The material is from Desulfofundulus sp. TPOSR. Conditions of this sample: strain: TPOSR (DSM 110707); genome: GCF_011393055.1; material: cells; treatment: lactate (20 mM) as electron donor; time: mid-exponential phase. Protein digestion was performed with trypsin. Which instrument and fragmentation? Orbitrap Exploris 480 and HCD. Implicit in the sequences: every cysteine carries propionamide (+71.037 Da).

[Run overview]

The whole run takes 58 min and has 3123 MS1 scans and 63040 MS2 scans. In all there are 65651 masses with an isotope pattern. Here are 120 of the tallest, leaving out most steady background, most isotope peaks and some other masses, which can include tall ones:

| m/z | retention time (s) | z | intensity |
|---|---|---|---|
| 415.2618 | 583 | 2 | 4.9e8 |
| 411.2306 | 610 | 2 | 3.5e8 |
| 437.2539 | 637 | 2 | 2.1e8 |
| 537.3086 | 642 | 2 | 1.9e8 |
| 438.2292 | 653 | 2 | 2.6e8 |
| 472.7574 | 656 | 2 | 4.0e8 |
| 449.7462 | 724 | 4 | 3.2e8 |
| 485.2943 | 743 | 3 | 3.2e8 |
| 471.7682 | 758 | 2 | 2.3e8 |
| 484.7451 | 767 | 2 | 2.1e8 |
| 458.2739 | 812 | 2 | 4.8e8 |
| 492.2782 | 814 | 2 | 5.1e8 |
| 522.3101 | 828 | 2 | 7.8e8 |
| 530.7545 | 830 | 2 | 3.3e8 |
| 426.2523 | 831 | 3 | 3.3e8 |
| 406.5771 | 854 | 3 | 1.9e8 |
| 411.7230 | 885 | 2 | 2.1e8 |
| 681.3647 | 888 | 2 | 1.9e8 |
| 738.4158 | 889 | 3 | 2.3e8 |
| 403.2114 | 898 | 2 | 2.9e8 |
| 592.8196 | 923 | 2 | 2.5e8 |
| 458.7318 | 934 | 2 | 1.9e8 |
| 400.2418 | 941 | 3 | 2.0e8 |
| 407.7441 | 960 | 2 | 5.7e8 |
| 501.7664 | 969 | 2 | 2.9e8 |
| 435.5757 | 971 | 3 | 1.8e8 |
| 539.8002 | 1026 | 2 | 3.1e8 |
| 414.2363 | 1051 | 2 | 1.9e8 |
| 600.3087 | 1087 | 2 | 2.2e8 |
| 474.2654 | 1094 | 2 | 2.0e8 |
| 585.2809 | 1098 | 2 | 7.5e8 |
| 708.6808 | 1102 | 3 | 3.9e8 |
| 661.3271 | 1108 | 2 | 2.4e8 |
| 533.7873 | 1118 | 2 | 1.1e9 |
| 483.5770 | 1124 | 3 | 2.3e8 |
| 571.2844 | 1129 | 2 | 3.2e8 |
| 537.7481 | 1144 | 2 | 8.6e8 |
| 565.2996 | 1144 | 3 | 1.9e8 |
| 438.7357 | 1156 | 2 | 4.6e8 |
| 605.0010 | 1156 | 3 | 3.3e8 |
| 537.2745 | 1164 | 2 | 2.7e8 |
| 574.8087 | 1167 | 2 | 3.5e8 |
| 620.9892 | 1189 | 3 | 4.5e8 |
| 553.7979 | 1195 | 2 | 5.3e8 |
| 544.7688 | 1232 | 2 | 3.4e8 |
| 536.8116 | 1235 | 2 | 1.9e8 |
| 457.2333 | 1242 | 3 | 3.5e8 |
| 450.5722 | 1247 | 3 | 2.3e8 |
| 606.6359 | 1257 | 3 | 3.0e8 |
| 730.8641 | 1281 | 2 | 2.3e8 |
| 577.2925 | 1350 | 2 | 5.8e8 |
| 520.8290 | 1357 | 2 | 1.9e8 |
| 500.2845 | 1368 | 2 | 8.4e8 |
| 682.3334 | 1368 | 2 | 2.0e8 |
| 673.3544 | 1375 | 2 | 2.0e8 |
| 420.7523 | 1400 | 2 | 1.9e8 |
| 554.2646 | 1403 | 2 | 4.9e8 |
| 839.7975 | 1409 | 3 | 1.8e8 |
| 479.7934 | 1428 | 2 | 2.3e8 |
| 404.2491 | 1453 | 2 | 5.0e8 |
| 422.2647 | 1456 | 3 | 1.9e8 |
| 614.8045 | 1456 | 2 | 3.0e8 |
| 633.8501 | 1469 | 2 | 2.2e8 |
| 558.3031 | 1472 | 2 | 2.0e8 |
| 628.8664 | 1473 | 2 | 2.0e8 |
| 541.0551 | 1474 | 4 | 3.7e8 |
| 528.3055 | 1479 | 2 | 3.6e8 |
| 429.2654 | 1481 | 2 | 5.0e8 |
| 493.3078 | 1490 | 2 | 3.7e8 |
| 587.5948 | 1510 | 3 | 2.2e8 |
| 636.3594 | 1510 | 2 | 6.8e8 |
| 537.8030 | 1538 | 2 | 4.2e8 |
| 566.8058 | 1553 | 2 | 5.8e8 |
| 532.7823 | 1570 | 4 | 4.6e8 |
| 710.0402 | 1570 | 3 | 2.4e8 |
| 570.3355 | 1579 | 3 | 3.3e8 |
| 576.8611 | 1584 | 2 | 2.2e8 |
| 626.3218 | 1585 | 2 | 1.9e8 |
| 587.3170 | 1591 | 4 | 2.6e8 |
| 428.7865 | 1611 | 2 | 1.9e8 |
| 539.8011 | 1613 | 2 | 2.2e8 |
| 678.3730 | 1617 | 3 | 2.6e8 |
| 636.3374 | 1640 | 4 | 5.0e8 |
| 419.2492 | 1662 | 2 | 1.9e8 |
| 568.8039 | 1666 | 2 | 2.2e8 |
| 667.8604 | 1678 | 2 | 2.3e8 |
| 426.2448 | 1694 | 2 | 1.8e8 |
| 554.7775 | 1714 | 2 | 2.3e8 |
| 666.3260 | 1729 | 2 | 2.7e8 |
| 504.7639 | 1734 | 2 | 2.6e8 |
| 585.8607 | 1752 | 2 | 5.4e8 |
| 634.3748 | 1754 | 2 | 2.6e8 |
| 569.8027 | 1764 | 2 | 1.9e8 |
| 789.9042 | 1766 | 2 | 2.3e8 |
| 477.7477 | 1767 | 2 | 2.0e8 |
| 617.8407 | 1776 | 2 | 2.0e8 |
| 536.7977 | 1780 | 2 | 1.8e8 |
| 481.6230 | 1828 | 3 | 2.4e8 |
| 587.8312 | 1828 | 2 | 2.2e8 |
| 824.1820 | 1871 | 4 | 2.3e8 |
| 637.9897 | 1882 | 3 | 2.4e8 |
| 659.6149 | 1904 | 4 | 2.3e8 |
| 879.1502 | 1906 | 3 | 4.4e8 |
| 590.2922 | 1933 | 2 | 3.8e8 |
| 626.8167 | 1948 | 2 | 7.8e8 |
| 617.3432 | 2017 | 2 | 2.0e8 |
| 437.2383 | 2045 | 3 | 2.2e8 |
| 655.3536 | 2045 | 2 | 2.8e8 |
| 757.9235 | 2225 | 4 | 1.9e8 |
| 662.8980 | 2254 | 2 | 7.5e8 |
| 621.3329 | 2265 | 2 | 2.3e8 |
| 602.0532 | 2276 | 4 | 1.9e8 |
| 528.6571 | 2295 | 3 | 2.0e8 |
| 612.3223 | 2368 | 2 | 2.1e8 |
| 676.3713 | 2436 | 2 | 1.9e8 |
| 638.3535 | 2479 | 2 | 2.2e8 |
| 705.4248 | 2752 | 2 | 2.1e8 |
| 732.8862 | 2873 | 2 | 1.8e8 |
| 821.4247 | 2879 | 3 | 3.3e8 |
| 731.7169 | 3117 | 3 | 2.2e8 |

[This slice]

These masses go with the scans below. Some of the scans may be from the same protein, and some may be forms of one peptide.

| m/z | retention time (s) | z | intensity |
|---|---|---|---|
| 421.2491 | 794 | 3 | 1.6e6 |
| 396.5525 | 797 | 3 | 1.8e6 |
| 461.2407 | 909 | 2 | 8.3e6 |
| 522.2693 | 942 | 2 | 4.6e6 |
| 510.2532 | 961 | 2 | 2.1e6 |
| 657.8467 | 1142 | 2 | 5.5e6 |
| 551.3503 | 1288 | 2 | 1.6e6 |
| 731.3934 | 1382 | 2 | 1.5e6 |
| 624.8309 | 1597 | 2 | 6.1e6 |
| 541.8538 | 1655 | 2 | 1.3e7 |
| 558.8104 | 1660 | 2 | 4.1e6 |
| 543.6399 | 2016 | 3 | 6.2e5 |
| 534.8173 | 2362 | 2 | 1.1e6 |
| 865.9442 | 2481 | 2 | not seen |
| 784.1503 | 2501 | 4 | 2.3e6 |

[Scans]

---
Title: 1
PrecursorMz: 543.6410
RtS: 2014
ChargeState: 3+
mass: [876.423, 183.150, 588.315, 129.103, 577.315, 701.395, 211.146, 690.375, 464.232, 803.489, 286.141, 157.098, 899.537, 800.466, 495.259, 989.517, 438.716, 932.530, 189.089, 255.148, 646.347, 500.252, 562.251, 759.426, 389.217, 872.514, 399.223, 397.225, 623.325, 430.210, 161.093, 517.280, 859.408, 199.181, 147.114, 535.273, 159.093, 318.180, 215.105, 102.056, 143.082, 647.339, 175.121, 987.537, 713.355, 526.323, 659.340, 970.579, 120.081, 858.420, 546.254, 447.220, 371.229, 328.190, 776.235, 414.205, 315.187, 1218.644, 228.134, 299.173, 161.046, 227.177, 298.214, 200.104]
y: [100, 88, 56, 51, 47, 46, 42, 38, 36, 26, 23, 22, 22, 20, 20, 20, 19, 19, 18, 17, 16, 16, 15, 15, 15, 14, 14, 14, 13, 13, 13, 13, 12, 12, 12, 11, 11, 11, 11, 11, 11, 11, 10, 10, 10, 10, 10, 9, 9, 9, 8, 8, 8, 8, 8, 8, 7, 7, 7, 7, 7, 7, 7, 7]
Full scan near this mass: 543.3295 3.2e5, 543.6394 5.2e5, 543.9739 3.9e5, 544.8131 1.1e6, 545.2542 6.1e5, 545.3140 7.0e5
Peak identities: y1 +K = 147.114, y3 +GN = 318.180, y4 +A = 389.217, y5 +Q = 517.280, y6 +A = 588.315, y7 +L = 701.395, y8 +V = 800.466, y9 +V = 899.537, y10 +A = 970.579, b2 +ST = 189.089, b6 = 546.254, b7 +L = 659.340, y1-H2O = 129.103, y5-NH3 = 500.252, b5-H2O = 414.205, b8-NH3 = 713.355, a2 = 161.093, int. ANL = 299.173
Candidate peptides:
* STTAANLAVVLAQAGNK	99%

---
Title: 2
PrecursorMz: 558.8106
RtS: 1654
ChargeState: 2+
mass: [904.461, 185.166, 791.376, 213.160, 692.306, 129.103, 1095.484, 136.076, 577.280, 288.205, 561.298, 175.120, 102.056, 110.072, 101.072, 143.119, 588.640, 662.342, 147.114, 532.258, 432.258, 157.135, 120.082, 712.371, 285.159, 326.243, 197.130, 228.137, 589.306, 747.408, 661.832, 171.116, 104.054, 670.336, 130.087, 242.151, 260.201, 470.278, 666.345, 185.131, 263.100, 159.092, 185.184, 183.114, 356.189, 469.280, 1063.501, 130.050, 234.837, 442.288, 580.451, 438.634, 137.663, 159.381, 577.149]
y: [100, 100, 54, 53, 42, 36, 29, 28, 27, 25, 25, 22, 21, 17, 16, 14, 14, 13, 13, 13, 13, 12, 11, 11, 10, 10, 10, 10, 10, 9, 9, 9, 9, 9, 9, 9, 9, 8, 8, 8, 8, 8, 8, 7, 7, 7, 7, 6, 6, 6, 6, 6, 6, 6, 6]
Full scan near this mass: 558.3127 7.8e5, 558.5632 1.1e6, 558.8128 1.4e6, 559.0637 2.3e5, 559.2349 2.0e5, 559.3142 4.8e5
Peak identities: y1 +R = 175.120, y2 +L = 288.205, y4 +CD = 577.280, y5 +D = 692.306, y6 +V = 791.376, y7 +L = 904.461, b2 +VI = 213.160, b3 +L = 326.243, a2 = 185.166
Candidate peptides:
* VILVDCDLR	95%

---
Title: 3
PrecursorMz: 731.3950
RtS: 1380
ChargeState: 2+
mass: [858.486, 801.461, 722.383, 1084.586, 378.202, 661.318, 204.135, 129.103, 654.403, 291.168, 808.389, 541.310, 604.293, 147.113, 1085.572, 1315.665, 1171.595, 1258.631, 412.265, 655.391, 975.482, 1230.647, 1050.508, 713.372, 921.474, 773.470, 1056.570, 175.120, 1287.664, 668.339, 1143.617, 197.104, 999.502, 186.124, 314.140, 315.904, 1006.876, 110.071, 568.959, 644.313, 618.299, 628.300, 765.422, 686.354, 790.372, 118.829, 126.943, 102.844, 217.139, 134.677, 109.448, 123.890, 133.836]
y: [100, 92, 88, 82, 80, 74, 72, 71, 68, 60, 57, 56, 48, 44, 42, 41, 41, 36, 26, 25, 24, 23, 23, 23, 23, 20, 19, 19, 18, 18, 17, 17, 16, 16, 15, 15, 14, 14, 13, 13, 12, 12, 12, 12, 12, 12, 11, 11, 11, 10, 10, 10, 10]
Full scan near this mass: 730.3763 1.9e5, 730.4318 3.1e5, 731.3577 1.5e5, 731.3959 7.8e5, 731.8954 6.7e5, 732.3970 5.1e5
Peak identities: y1 +K = 147.113, y2 +G = 204.135, y3 +S = 291.168, y4 +S = 378.202, y6 +PE = 604.293, y7 +G = 661.318, y8 +F = 808.389, y9 +I = 921.474, y10 +E = 1050.508, b4 = 412.265, b5 +E = 541.310, b6 +I = 654.403, b7 +F = 801.461, b8 +G = 858.486, b10 +PE = 1084.586, b11 +S = 1171.595, b12 +S = 1258.631, b13 +G = 1315.665, y1-H2O = 129.103, y2-H2O = 186.124, y8-H2O = 790.372, y12-H2O = 1230.647, b2-NH3 = 197.104, a7 = 773.470, a11 = 1143.617, p-H2O^2+ = 722.383
Candidate peptides:
* GRVVEIFGPESSGK	99%

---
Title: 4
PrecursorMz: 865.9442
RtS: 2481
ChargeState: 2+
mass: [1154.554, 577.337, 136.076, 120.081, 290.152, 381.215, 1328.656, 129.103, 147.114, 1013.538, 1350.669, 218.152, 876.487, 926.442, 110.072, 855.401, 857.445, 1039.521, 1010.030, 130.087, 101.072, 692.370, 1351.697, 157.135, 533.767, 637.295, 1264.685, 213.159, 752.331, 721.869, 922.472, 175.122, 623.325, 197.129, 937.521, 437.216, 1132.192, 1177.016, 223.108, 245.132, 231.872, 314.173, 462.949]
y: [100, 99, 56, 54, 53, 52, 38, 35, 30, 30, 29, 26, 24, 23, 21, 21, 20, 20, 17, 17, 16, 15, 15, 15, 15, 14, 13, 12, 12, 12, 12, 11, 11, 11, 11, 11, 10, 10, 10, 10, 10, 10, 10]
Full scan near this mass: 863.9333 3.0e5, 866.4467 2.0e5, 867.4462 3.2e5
Peak identities: y1 +K = 147.114, y2 +A = 218.152, y3 +Y = 381.215, y5 +PV = 577.337, y6 +D = 692.370, y8 +AL = 876.487, y9 +H = 1013.538, y12 +DAE = 1328.656, b3 +AAF = 290.152, b8 = 855.401, b9 +A = 926.442, b10 +L = 1039.521, b11 +D = 1154.554, b13 +PV = 1350.669, y1-H2O = 129.103, y1-NH3 = 130.087, int. PV = 197.129, int. HALD = 437.216, immonium H = 110.072, immonium F = 120.081, immonium Y = 136.076
Candidate peptides:
* AAFIDAEHALDPVYAK	99%

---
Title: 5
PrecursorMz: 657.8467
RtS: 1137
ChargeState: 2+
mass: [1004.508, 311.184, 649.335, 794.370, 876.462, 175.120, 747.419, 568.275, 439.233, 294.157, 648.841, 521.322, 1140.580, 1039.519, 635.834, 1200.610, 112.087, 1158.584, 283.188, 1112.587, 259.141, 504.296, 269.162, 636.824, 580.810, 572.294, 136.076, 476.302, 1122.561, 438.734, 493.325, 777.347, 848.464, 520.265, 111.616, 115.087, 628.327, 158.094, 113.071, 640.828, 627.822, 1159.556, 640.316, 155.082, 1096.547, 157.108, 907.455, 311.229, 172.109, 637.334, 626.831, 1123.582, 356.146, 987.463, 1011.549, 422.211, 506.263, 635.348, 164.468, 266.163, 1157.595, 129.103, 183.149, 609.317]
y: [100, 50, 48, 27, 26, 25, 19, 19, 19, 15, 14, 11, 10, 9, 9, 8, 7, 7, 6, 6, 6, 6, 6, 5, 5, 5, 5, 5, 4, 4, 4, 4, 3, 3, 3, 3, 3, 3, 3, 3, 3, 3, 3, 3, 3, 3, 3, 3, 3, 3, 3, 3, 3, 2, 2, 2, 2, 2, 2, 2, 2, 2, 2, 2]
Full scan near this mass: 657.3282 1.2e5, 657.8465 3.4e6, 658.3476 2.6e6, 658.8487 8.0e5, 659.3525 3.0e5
Peak identities: -
Candidate peptides: none found

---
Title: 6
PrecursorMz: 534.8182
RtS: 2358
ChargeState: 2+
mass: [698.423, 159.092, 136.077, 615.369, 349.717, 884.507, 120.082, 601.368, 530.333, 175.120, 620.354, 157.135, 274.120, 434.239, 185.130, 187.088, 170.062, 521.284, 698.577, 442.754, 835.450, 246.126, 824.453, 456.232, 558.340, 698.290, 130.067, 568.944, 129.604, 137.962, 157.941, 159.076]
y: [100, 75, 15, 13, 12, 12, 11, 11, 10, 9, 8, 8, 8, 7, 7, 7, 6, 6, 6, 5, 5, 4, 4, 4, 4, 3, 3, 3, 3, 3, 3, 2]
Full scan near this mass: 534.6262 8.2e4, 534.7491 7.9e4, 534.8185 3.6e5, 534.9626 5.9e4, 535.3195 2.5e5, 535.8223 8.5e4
Peak identities: y1 +R = 175.120, y4 +LLE = 530.333, y5 +A = 601.368, y6 +P = 698.423, y6^2+ = 349.717, y7 +W = 884.507, y7^2+ = 442.754, b2 +AL = 185.130, y7-NH3^2+ = 434.239, b5-H2O = 521.284, a2 = 157.135, immonium W = 159.092
Candidate peptides:
* ALWPALLER	99%

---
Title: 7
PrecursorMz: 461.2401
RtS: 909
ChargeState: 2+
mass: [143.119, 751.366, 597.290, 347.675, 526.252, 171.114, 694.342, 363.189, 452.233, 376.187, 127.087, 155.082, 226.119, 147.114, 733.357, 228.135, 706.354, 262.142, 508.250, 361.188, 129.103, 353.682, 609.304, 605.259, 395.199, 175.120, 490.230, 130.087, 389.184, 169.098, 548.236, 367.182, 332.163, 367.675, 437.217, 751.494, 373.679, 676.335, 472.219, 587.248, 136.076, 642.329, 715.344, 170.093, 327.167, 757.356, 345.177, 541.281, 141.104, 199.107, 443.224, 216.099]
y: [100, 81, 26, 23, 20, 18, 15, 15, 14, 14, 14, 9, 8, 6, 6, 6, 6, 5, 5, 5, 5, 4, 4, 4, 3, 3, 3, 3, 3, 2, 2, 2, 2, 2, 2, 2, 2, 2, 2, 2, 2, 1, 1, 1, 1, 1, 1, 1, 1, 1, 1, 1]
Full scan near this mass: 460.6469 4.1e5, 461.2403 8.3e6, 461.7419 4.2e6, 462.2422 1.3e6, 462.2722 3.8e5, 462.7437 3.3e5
Peak identities: y1 +K = 147.114, y2 +D = 262.142, y3 +T = 363.189, y4 +Y = 526.252, y5 +A = 597.290, y6 +P = 694.342, y6^2+ = 347.675, y7 +G = 751.366, y7^2+ = 376.187, b2 +GI = 171.114, b3 +G = 228.135, y1-H2O = 129.103, y1-NH3 = 130.087, y3-H2O = 345.177, y6-H2O = 676.335, y7-H2O = 733.357, y7-H2O^2+ = 367.182, y7-NH3^2+ = 367.675, b6-H2O = 541.281, b7-H2O = 642.329, b8-H2O = 757.356, a2 = 143.119, p-H2O^2+ = 452.233, int. GP-CO = 127.087, int. PA-CO = 141.104, int. GP = 155.082, int. PA = 169.098, int. GPA = 226.119, int. PAY = 332.163, int. GPAY = 389.184, int. PAYTD = 548.236, immonium Y = 136.076
Candidate peptides:
* GIGPAYTDK	99%

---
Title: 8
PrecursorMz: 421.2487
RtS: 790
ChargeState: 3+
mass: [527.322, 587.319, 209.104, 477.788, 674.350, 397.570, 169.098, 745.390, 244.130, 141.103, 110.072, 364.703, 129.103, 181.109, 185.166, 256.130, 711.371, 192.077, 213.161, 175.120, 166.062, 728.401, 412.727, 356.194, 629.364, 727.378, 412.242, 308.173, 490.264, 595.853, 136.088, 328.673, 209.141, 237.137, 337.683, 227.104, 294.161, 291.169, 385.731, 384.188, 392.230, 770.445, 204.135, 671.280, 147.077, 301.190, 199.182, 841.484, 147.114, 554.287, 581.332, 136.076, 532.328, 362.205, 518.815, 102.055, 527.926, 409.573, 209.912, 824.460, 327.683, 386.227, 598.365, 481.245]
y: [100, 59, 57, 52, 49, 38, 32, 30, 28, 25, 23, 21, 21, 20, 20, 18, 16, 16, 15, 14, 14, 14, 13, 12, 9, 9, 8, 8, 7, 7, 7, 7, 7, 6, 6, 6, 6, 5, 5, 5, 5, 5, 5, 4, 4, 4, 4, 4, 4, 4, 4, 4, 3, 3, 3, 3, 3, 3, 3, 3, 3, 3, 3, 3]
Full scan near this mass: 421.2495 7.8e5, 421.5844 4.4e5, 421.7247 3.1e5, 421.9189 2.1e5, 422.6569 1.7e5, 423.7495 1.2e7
Peak identities: y1 +R = 175.120, y5 = 728.401, y5^2+ = 364.703, y6 +L = 841.484, y7^2+ +I = 477.788, y8^2+ +V = 527.322, y9^2+ +H = 595.853, y9^3+ = 397.570, b2 +AH = 209.104, b3 +V = 308.173, y5-NH3 = 711.371, y5-NH3^2+ = 356.194, y6-NH3 = 824.460, y8-NH3^2+ = 518.815, a2 = 181.109, int. VI-CO = 185.166, int. HV-CO = 209.141, int. VI = 213.161, int. HV = 237.137, int. PYHR = 554.287, immonium H = 110.072, immonium Y = 136.076
Candidate peptides:
* AHVILPYHRR	95%

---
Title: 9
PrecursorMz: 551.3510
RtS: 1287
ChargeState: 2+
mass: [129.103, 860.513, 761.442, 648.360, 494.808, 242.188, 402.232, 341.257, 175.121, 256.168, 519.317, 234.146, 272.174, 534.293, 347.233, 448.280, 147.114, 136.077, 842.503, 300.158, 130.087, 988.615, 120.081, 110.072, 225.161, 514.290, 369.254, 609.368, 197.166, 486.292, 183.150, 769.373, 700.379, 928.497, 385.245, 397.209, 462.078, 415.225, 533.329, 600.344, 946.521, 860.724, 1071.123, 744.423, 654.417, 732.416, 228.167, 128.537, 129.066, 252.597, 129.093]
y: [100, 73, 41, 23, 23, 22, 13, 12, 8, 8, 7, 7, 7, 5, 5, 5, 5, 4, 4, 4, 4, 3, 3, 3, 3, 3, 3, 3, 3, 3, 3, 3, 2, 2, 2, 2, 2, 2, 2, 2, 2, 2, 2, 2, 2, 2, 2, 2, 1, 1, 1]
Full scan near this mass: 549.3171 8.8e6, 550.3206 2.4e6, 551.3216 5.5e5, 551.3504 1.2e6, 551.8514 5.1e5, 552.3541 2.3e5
Peak identities: y1 +K = 147.114, y2 +S = 234.146, y3 +L = 347.233, y4 +T = 448.280, y5 +A = 519.317, y6 +E = 648.360, y7 +L = 761.442, y8 +V = 860.513, y9 +K = 988.615, y9^2+ = 494.808, b2 +LK = 242.188, b3 +V = 341.257, b6 +LEA = 654.417, y1-H2O = 129.103, y1-NH3 = 130.087, y7-NH3 = 744.423, y8-H2O = 842.503, y9-NH3^2+ = 486.292, b2-NH3 = 225.161
Candidate peptides:
* LKVLEATLSK	99%

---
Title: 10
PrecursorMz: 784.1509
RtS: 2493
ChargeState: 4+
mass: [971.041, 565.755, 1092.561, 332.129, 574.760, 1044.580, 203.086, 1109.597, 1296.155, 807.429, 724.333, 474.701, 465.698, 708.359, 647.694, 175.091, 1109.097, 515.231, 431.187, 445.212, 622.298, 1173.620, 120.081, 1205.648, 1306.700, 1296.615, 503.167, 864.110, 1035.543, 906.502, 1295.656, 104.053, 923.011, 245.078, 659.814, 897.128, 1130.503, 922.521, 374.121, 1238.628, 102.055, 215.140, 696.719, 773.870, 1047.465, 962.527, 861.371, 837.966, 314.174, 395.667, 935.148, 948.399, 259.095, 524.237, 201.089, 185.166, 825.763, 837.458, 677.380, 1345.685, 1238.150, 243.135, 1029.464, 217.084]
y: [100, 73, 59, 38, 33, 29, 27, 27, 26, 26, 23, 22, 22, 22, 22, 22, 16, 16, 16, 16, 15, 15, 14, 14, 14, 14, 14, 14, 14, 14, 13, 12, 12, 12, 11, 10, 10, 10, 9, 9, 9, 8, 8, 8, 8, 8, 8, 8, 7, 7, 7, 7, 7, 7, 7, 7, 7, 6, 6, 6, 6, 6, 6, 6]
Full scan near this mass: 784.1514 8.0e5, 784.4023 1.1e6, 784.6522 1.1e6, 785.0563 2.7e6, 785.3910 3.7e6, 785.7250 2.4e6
Peak identities: y5 = 677.380, y13^2+ = 837.458, y15^2+ +GL = 922.521, y16^2+ +P = 971.041, y16^3+ = 647.694, y17^2+ +F = 1044.580, y17^3+ = 696.719, y18^2+ +E = 1109.097, y19^2+ +E = 1173.620, y20^2+ +E = 1238.150, y20^3+ = 825.763, y21^2+ +D = 1295.656, y21^3+ = 864.110, y22^3+ +V = 897.128, b2 +MA = 203.086, b3 +E = 332.129, b4 +L = 445.212, y16-NH3^2+ = 962.527, a2 = 175.091, int. AEL = 314.174, int. DEE = 374.121, int. DEEE = 503.167, immonium E = 102.055, immonium M = 104.053, immonium F = 120.081, y13^2+ 13C = 837.966, y18^2+ 13C = 1109.597, y21^2+ 13C = 1296.155
Candidate peptides:
* MAELVDEEEFPGLLERNLENKNQLFR	90%

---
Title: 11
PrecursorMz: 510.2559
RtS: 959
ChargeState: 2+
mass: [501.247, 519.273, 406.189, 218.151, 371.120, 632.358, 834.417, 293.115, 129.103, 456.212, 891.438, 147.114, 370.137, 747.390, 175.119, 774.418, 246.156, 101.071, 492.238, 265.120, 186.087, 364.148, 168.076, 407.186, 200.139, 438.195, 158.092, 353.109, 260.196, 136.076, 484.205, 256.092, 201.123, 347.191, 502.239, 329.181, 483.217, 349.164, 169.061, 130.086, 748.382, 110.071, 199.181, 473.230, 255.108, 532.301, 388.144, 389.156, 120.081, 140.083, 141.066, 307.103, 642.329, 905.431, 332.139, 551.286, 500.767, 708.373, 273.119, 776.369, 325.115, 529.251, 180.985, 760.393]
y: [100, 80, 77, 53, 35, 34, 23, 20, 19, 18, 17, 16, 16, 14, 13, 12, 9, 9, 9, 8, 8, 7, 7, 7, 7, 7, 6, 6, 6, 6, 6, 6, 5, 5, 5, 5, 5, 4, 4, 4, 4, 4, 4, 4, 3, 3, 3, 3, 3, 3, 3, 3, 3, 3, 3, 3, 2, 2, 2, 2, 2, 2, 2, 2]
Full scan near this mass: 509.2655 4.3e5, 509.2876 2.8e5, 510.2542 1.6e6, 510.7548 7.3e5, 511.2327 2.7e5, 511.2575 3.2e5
Peak identities: y1 +R = 175.119, y2 +C = 349.164, y3 +G = 406.189, y4 +I = 519.273, y5 +I = 632.358, y6 +D = 747.390, y7 +S = 834.417, y8 +G = 891.438, b2 +QG = 186.087, b3 +S = 273.119, b4 +D = 388.144, y2-NH3 = 332.139, y3-NH3 = 389.156, y4-NH3 = 502.239, b2-H2O = 168.076, b2-NH3 = 169.061, b3-H2O = 255.108, b3-NH3 = 256.092, b4-H2O = 370.137, b4-NH3 = 371.120, b5-H2O = 483.217, b5-NH3 = 484.205, a1 = 101.071, a2 = 158.092, p-H2O^2+ = 501.247
Candidate peptides:
* QGSDIIGCR	99%

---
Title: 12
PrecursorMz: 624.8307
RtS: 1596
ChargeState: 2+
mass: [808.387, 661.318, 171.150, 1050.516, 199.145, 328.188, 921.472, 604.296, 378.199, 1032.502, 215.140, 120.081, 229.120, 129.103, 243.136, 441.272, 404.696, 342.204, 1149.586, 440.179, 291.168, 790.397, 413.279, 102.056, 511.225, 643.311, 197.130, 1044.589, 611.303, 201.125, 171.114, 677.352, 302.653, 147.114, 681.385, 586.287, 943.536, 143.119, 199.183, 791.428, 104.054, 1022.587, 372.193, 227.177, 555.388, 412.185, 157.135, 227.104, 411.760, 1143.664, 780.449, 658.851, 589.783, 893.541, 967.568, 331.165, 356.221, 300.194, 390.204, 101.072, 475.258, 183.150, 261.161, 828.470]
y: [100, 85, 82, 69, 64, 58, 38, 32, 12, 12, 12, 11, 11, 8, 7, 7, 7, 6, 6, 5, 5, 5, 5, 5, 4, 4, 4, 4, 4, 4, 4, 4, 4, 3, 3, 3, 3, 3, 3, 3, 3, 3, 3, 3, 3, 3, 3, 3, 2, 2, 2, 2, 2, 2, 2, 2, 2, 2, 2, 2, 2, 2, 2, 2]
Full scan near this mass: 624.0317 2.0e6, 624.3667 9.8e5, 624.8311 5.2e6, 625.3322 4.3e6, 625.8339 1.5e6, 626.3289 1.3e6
Relative to scan 3, this peptide measures about 213.13 Da lighter. Shared peaks include that scan's y1, y3, y4, y6, y7, y8, y9 and y10. Moved by the same mass: that scan's b5 to 328.188 (b3 here), b6 to 441.272 (b4 here).
Peak identities: y1 +K = 147.114, y3 +SG = 291.168, y4 +S = 378.199, y6 +PE = 604.296, y6^2+ = 302.653, y7 +G = 661.318, y7^2+ = 331.165, y8 +F = 808.387, y8^2+ = 404.696, y9 +I = 921.472, y10 +E = 1050.516, y11 +V = 1149.586, b2 +VV = 199.145, b3 +E = 328.188, b4 +I = 441.272, y1-H2O = 129.103, y6-H2O = 586.287, y7-H2O = 643.311, y10-H2O = 1032.502, a2 = 171.150, a3 = 300.194, a4 = 413.279, int. VE-CO = 201.125, int. EI-CO = 215.140, int. PE = 227.104, int. VE = 229.120, int. EI = 243.136, int. IF = 261.161, int. VEI = 342.204, int. EIF-H2O = 372.193, int. EIF = 390.204, immonium E = 102.056, immonium F = 120.081
Candidate peptides:
* VVEIFGPESSGK	99%

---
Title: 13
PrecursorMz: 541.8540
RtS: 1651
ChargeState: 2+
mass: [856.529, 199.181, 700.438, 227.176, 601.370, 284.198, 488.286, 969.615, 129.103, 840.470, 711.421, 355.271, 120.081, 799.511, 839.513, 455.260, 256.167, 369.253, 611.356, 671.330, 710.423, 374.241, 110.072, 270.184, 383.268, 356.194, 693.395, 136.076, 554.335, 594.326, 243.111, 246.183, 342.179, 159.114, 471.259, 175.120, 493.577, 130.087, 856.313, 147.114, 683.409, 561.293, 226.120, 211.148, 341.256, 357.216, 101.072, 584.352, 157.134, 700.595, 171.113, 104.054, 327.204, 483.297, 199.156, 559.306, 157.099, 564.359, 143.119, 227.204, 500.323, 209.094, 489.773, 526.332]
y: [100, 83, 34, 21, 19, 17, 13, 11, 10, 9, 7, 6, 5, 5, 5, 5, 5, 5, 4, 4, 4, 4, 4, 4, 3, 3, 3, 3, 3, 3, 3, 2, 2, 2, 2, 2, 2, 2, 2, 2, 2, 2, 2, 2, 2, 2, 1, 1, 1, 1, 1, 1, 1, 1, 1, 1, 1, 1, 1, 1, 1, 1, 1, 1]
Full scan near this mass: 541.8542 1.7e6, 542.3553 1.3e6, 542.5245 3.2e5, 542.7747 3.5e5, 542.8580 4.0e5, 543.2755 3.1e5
Peak identities: y1 +K = 147.114, y2 +V = 246.183, y3 +Q = 374.241, y4 +N = 488.286, y5 +L = 601.370, y6 +V = 700.438, y7 +V = 799.511, y8 +G = 856.529, y9 +I = 969.615, b2 +II = 227.176, b3 +G = 284.198, b4 +V = 383.268, y1-H2O = 129.103, y1-NH3 = 130.087, y3-NH3 = 357.216, y4-NH3 = 471.259, y6-NH3 = 683.409, a2 = 199.181, a4 = 355.271, int. IG-CO = 143.119, int. GV = 157.099, int. IG = 171.113, int. NQ = 243.111, int. GVV = 256.167, int. IGV = 270.184, int. VLN = 327.204, int. NQV = 342.179, int. LNQ = 356.194, int. IGVV = 369.253, int. VLNQ = 455.260, immonium Q = 101.072
Candidate peptides:
* IIGVVLNQVK	99%

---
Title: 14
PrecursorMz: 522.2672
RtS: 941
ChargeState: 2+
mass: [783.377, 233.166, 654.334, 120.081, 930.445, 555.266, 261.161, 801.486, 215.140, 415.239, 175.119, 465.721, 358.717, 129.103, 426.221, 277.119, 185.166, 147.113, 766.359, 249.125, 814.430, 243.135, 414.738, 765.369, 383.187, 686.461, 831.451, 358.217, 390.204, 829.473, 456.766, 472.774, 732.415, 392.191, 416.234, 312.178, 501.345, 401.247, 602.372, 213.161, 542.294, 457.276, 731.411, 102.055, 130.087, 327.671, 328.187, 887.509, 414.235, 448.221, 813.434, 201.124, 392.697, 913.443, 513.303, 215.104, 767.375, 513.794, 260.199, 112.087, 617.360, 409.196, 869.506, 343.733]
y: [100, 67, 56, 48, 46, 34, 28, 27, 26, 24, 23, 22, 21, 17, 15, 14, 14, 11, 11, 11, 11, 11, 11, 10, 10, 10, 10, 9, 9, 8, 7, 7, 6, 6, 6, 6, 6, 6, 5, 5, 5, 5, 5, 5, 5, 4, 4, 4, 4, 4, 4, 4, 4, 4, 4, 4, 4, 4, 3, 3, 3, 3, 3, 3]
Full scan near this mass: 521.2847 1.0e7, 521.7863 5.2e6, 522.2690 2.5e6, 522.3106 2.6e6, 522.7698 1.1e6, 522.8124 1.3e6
Peak identities: y1 +R = 175.119, y2 +H = 312.178, y3 +N = 426.221, y4 +E = 555.266, y5 +V = 654.334, y5^2+ = 327.671, y6 +E = 783.377, y6^2+ = 392.191, y7 +F = 930.445, b2 +IF = 261.161, b3 +E = 390.204, y3-NH3 = 409.196, y6-H2O = 765.369, y6-H2O^2+ = 383.187, a2 = 233.166, int. FE-CO = 249.125, int. FE = 277.119, immonium E = 102.055, immonium R-NH3 = 112.087, immonium F = 120.081
Candidate peptides:
* IFEVENHR	90%

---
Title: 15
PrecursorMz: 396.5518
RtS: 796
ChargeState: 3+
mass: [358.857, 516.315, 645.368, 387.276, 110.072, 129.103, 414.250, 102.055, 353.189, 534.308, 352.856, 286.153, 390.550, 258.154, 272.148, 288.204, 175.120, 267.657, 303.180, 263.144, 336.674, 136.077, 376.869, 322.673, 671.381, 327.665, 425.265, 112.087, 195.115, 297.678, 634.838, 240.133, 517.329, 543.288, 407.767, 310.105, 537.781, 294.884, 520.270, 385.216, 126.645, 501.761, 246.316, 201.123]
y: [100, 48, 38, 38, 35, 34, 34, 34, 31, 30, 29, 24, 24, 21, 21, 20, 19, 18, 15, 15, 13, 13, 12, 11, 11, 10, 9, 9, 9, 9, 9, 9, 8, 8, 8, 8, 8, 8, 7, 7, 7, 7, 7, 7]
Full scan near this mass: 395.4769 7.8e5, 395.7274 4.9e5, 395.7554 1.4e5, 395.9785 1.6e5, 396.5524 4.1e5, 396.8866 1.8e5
Peak identities: y2 +RL = 288.204, y3 +V = 387.276, y4 +E = 516.315, y5 +E = 645.368, b2 +RE = 286.153, b3 +K = 414.250, b4 +E = 543.288, b4^2+ = 272.148, b5^2+ +E = 336.674, b4-H2O^2+ = 263.144, b5-H2O^2+ = 327.665, b8-NH3^2+ = 520.270, a2 = 258.154, p-H2O^3+ = 390.550, immonium E = 102.055, immonium R-NH3 = 112.087
Candidate peptides:
* REKEEEVRL	99%

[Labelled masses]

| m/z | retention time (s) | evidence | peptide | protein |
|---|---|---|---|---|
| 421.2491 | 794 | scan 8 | AHVILPYHRR | purA |
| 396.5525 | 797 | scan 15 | REKEEEVRL | non-specific protein-tyrosine kinase (A0A1M6LPX4) |
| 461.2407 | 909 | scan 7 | GIGPAYTDK | purA |
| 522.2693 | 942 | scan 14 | IFEVENHR | non-specific protein-tyrosine kinase (A0A1M6LPX4) |
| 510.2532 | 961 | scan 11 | QGSDIIGCR | recA |
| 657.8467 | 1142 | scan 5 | unknown | - |
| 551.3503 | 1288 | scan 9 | LKVLEATLSK | recA |
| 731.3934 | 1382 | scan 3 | GRVVEIFGPESSGK | recA |
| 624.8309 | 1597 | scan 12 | VVEIFGPESSGK | recA |
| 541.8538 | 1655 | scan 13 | IIGVVLNQVK | non-specific protein-tyrosine kinase (A0A1M6LPX4) |
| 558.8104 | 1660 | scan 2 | VILVDCDLR | non-specific protein-tyrosine kinase (A0A1M6LPX4) |
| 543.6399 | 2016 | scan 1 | STTAANLAVVLAQAGNK | non-specific protein-tyrosine kinase (A0A1M6LPX4) |
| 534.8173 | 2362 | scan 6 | ALWPALLER | non-specific protein-tyrosine kinase (A0A1M6LPX4) |
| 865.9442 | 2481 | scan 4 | AAFIDAEHALDPVYAK | recA |
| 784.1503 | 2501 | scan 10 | MAELVDEEEFPGLLERNLENKNQLFR | purA |

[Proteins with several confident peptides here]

- Scans 1, 2, 6, 13, 14 and 15: 6 peptides of non-specific protein-tyrosine kinase (SAMN02745219_03210, A0A1M6LPX4, Desulfofundulus thermosubterraneus). These scans cover residues 56-81, 88-95, 142-150, 205-214 and 229-237 of its 237 residues.
- Scans 3, 4, 9, 11 and 12: 5 peptides of Protein RecA (recA, A0A1M6B8S5, Desulfofundulus thermosubterraneus). These scans cover residues 21-30, 73-86, 104-119 and 247-255 of its 358 residues.
- Scans 7, 8 and 10: 3 peptides of Adenylosuccinate synthetase (purA, A0A1M6D4E7, Desulfofundulus thermosubterraneus). These scans cover residues 102-111, 131-139 and 147-172 of its 427 residues.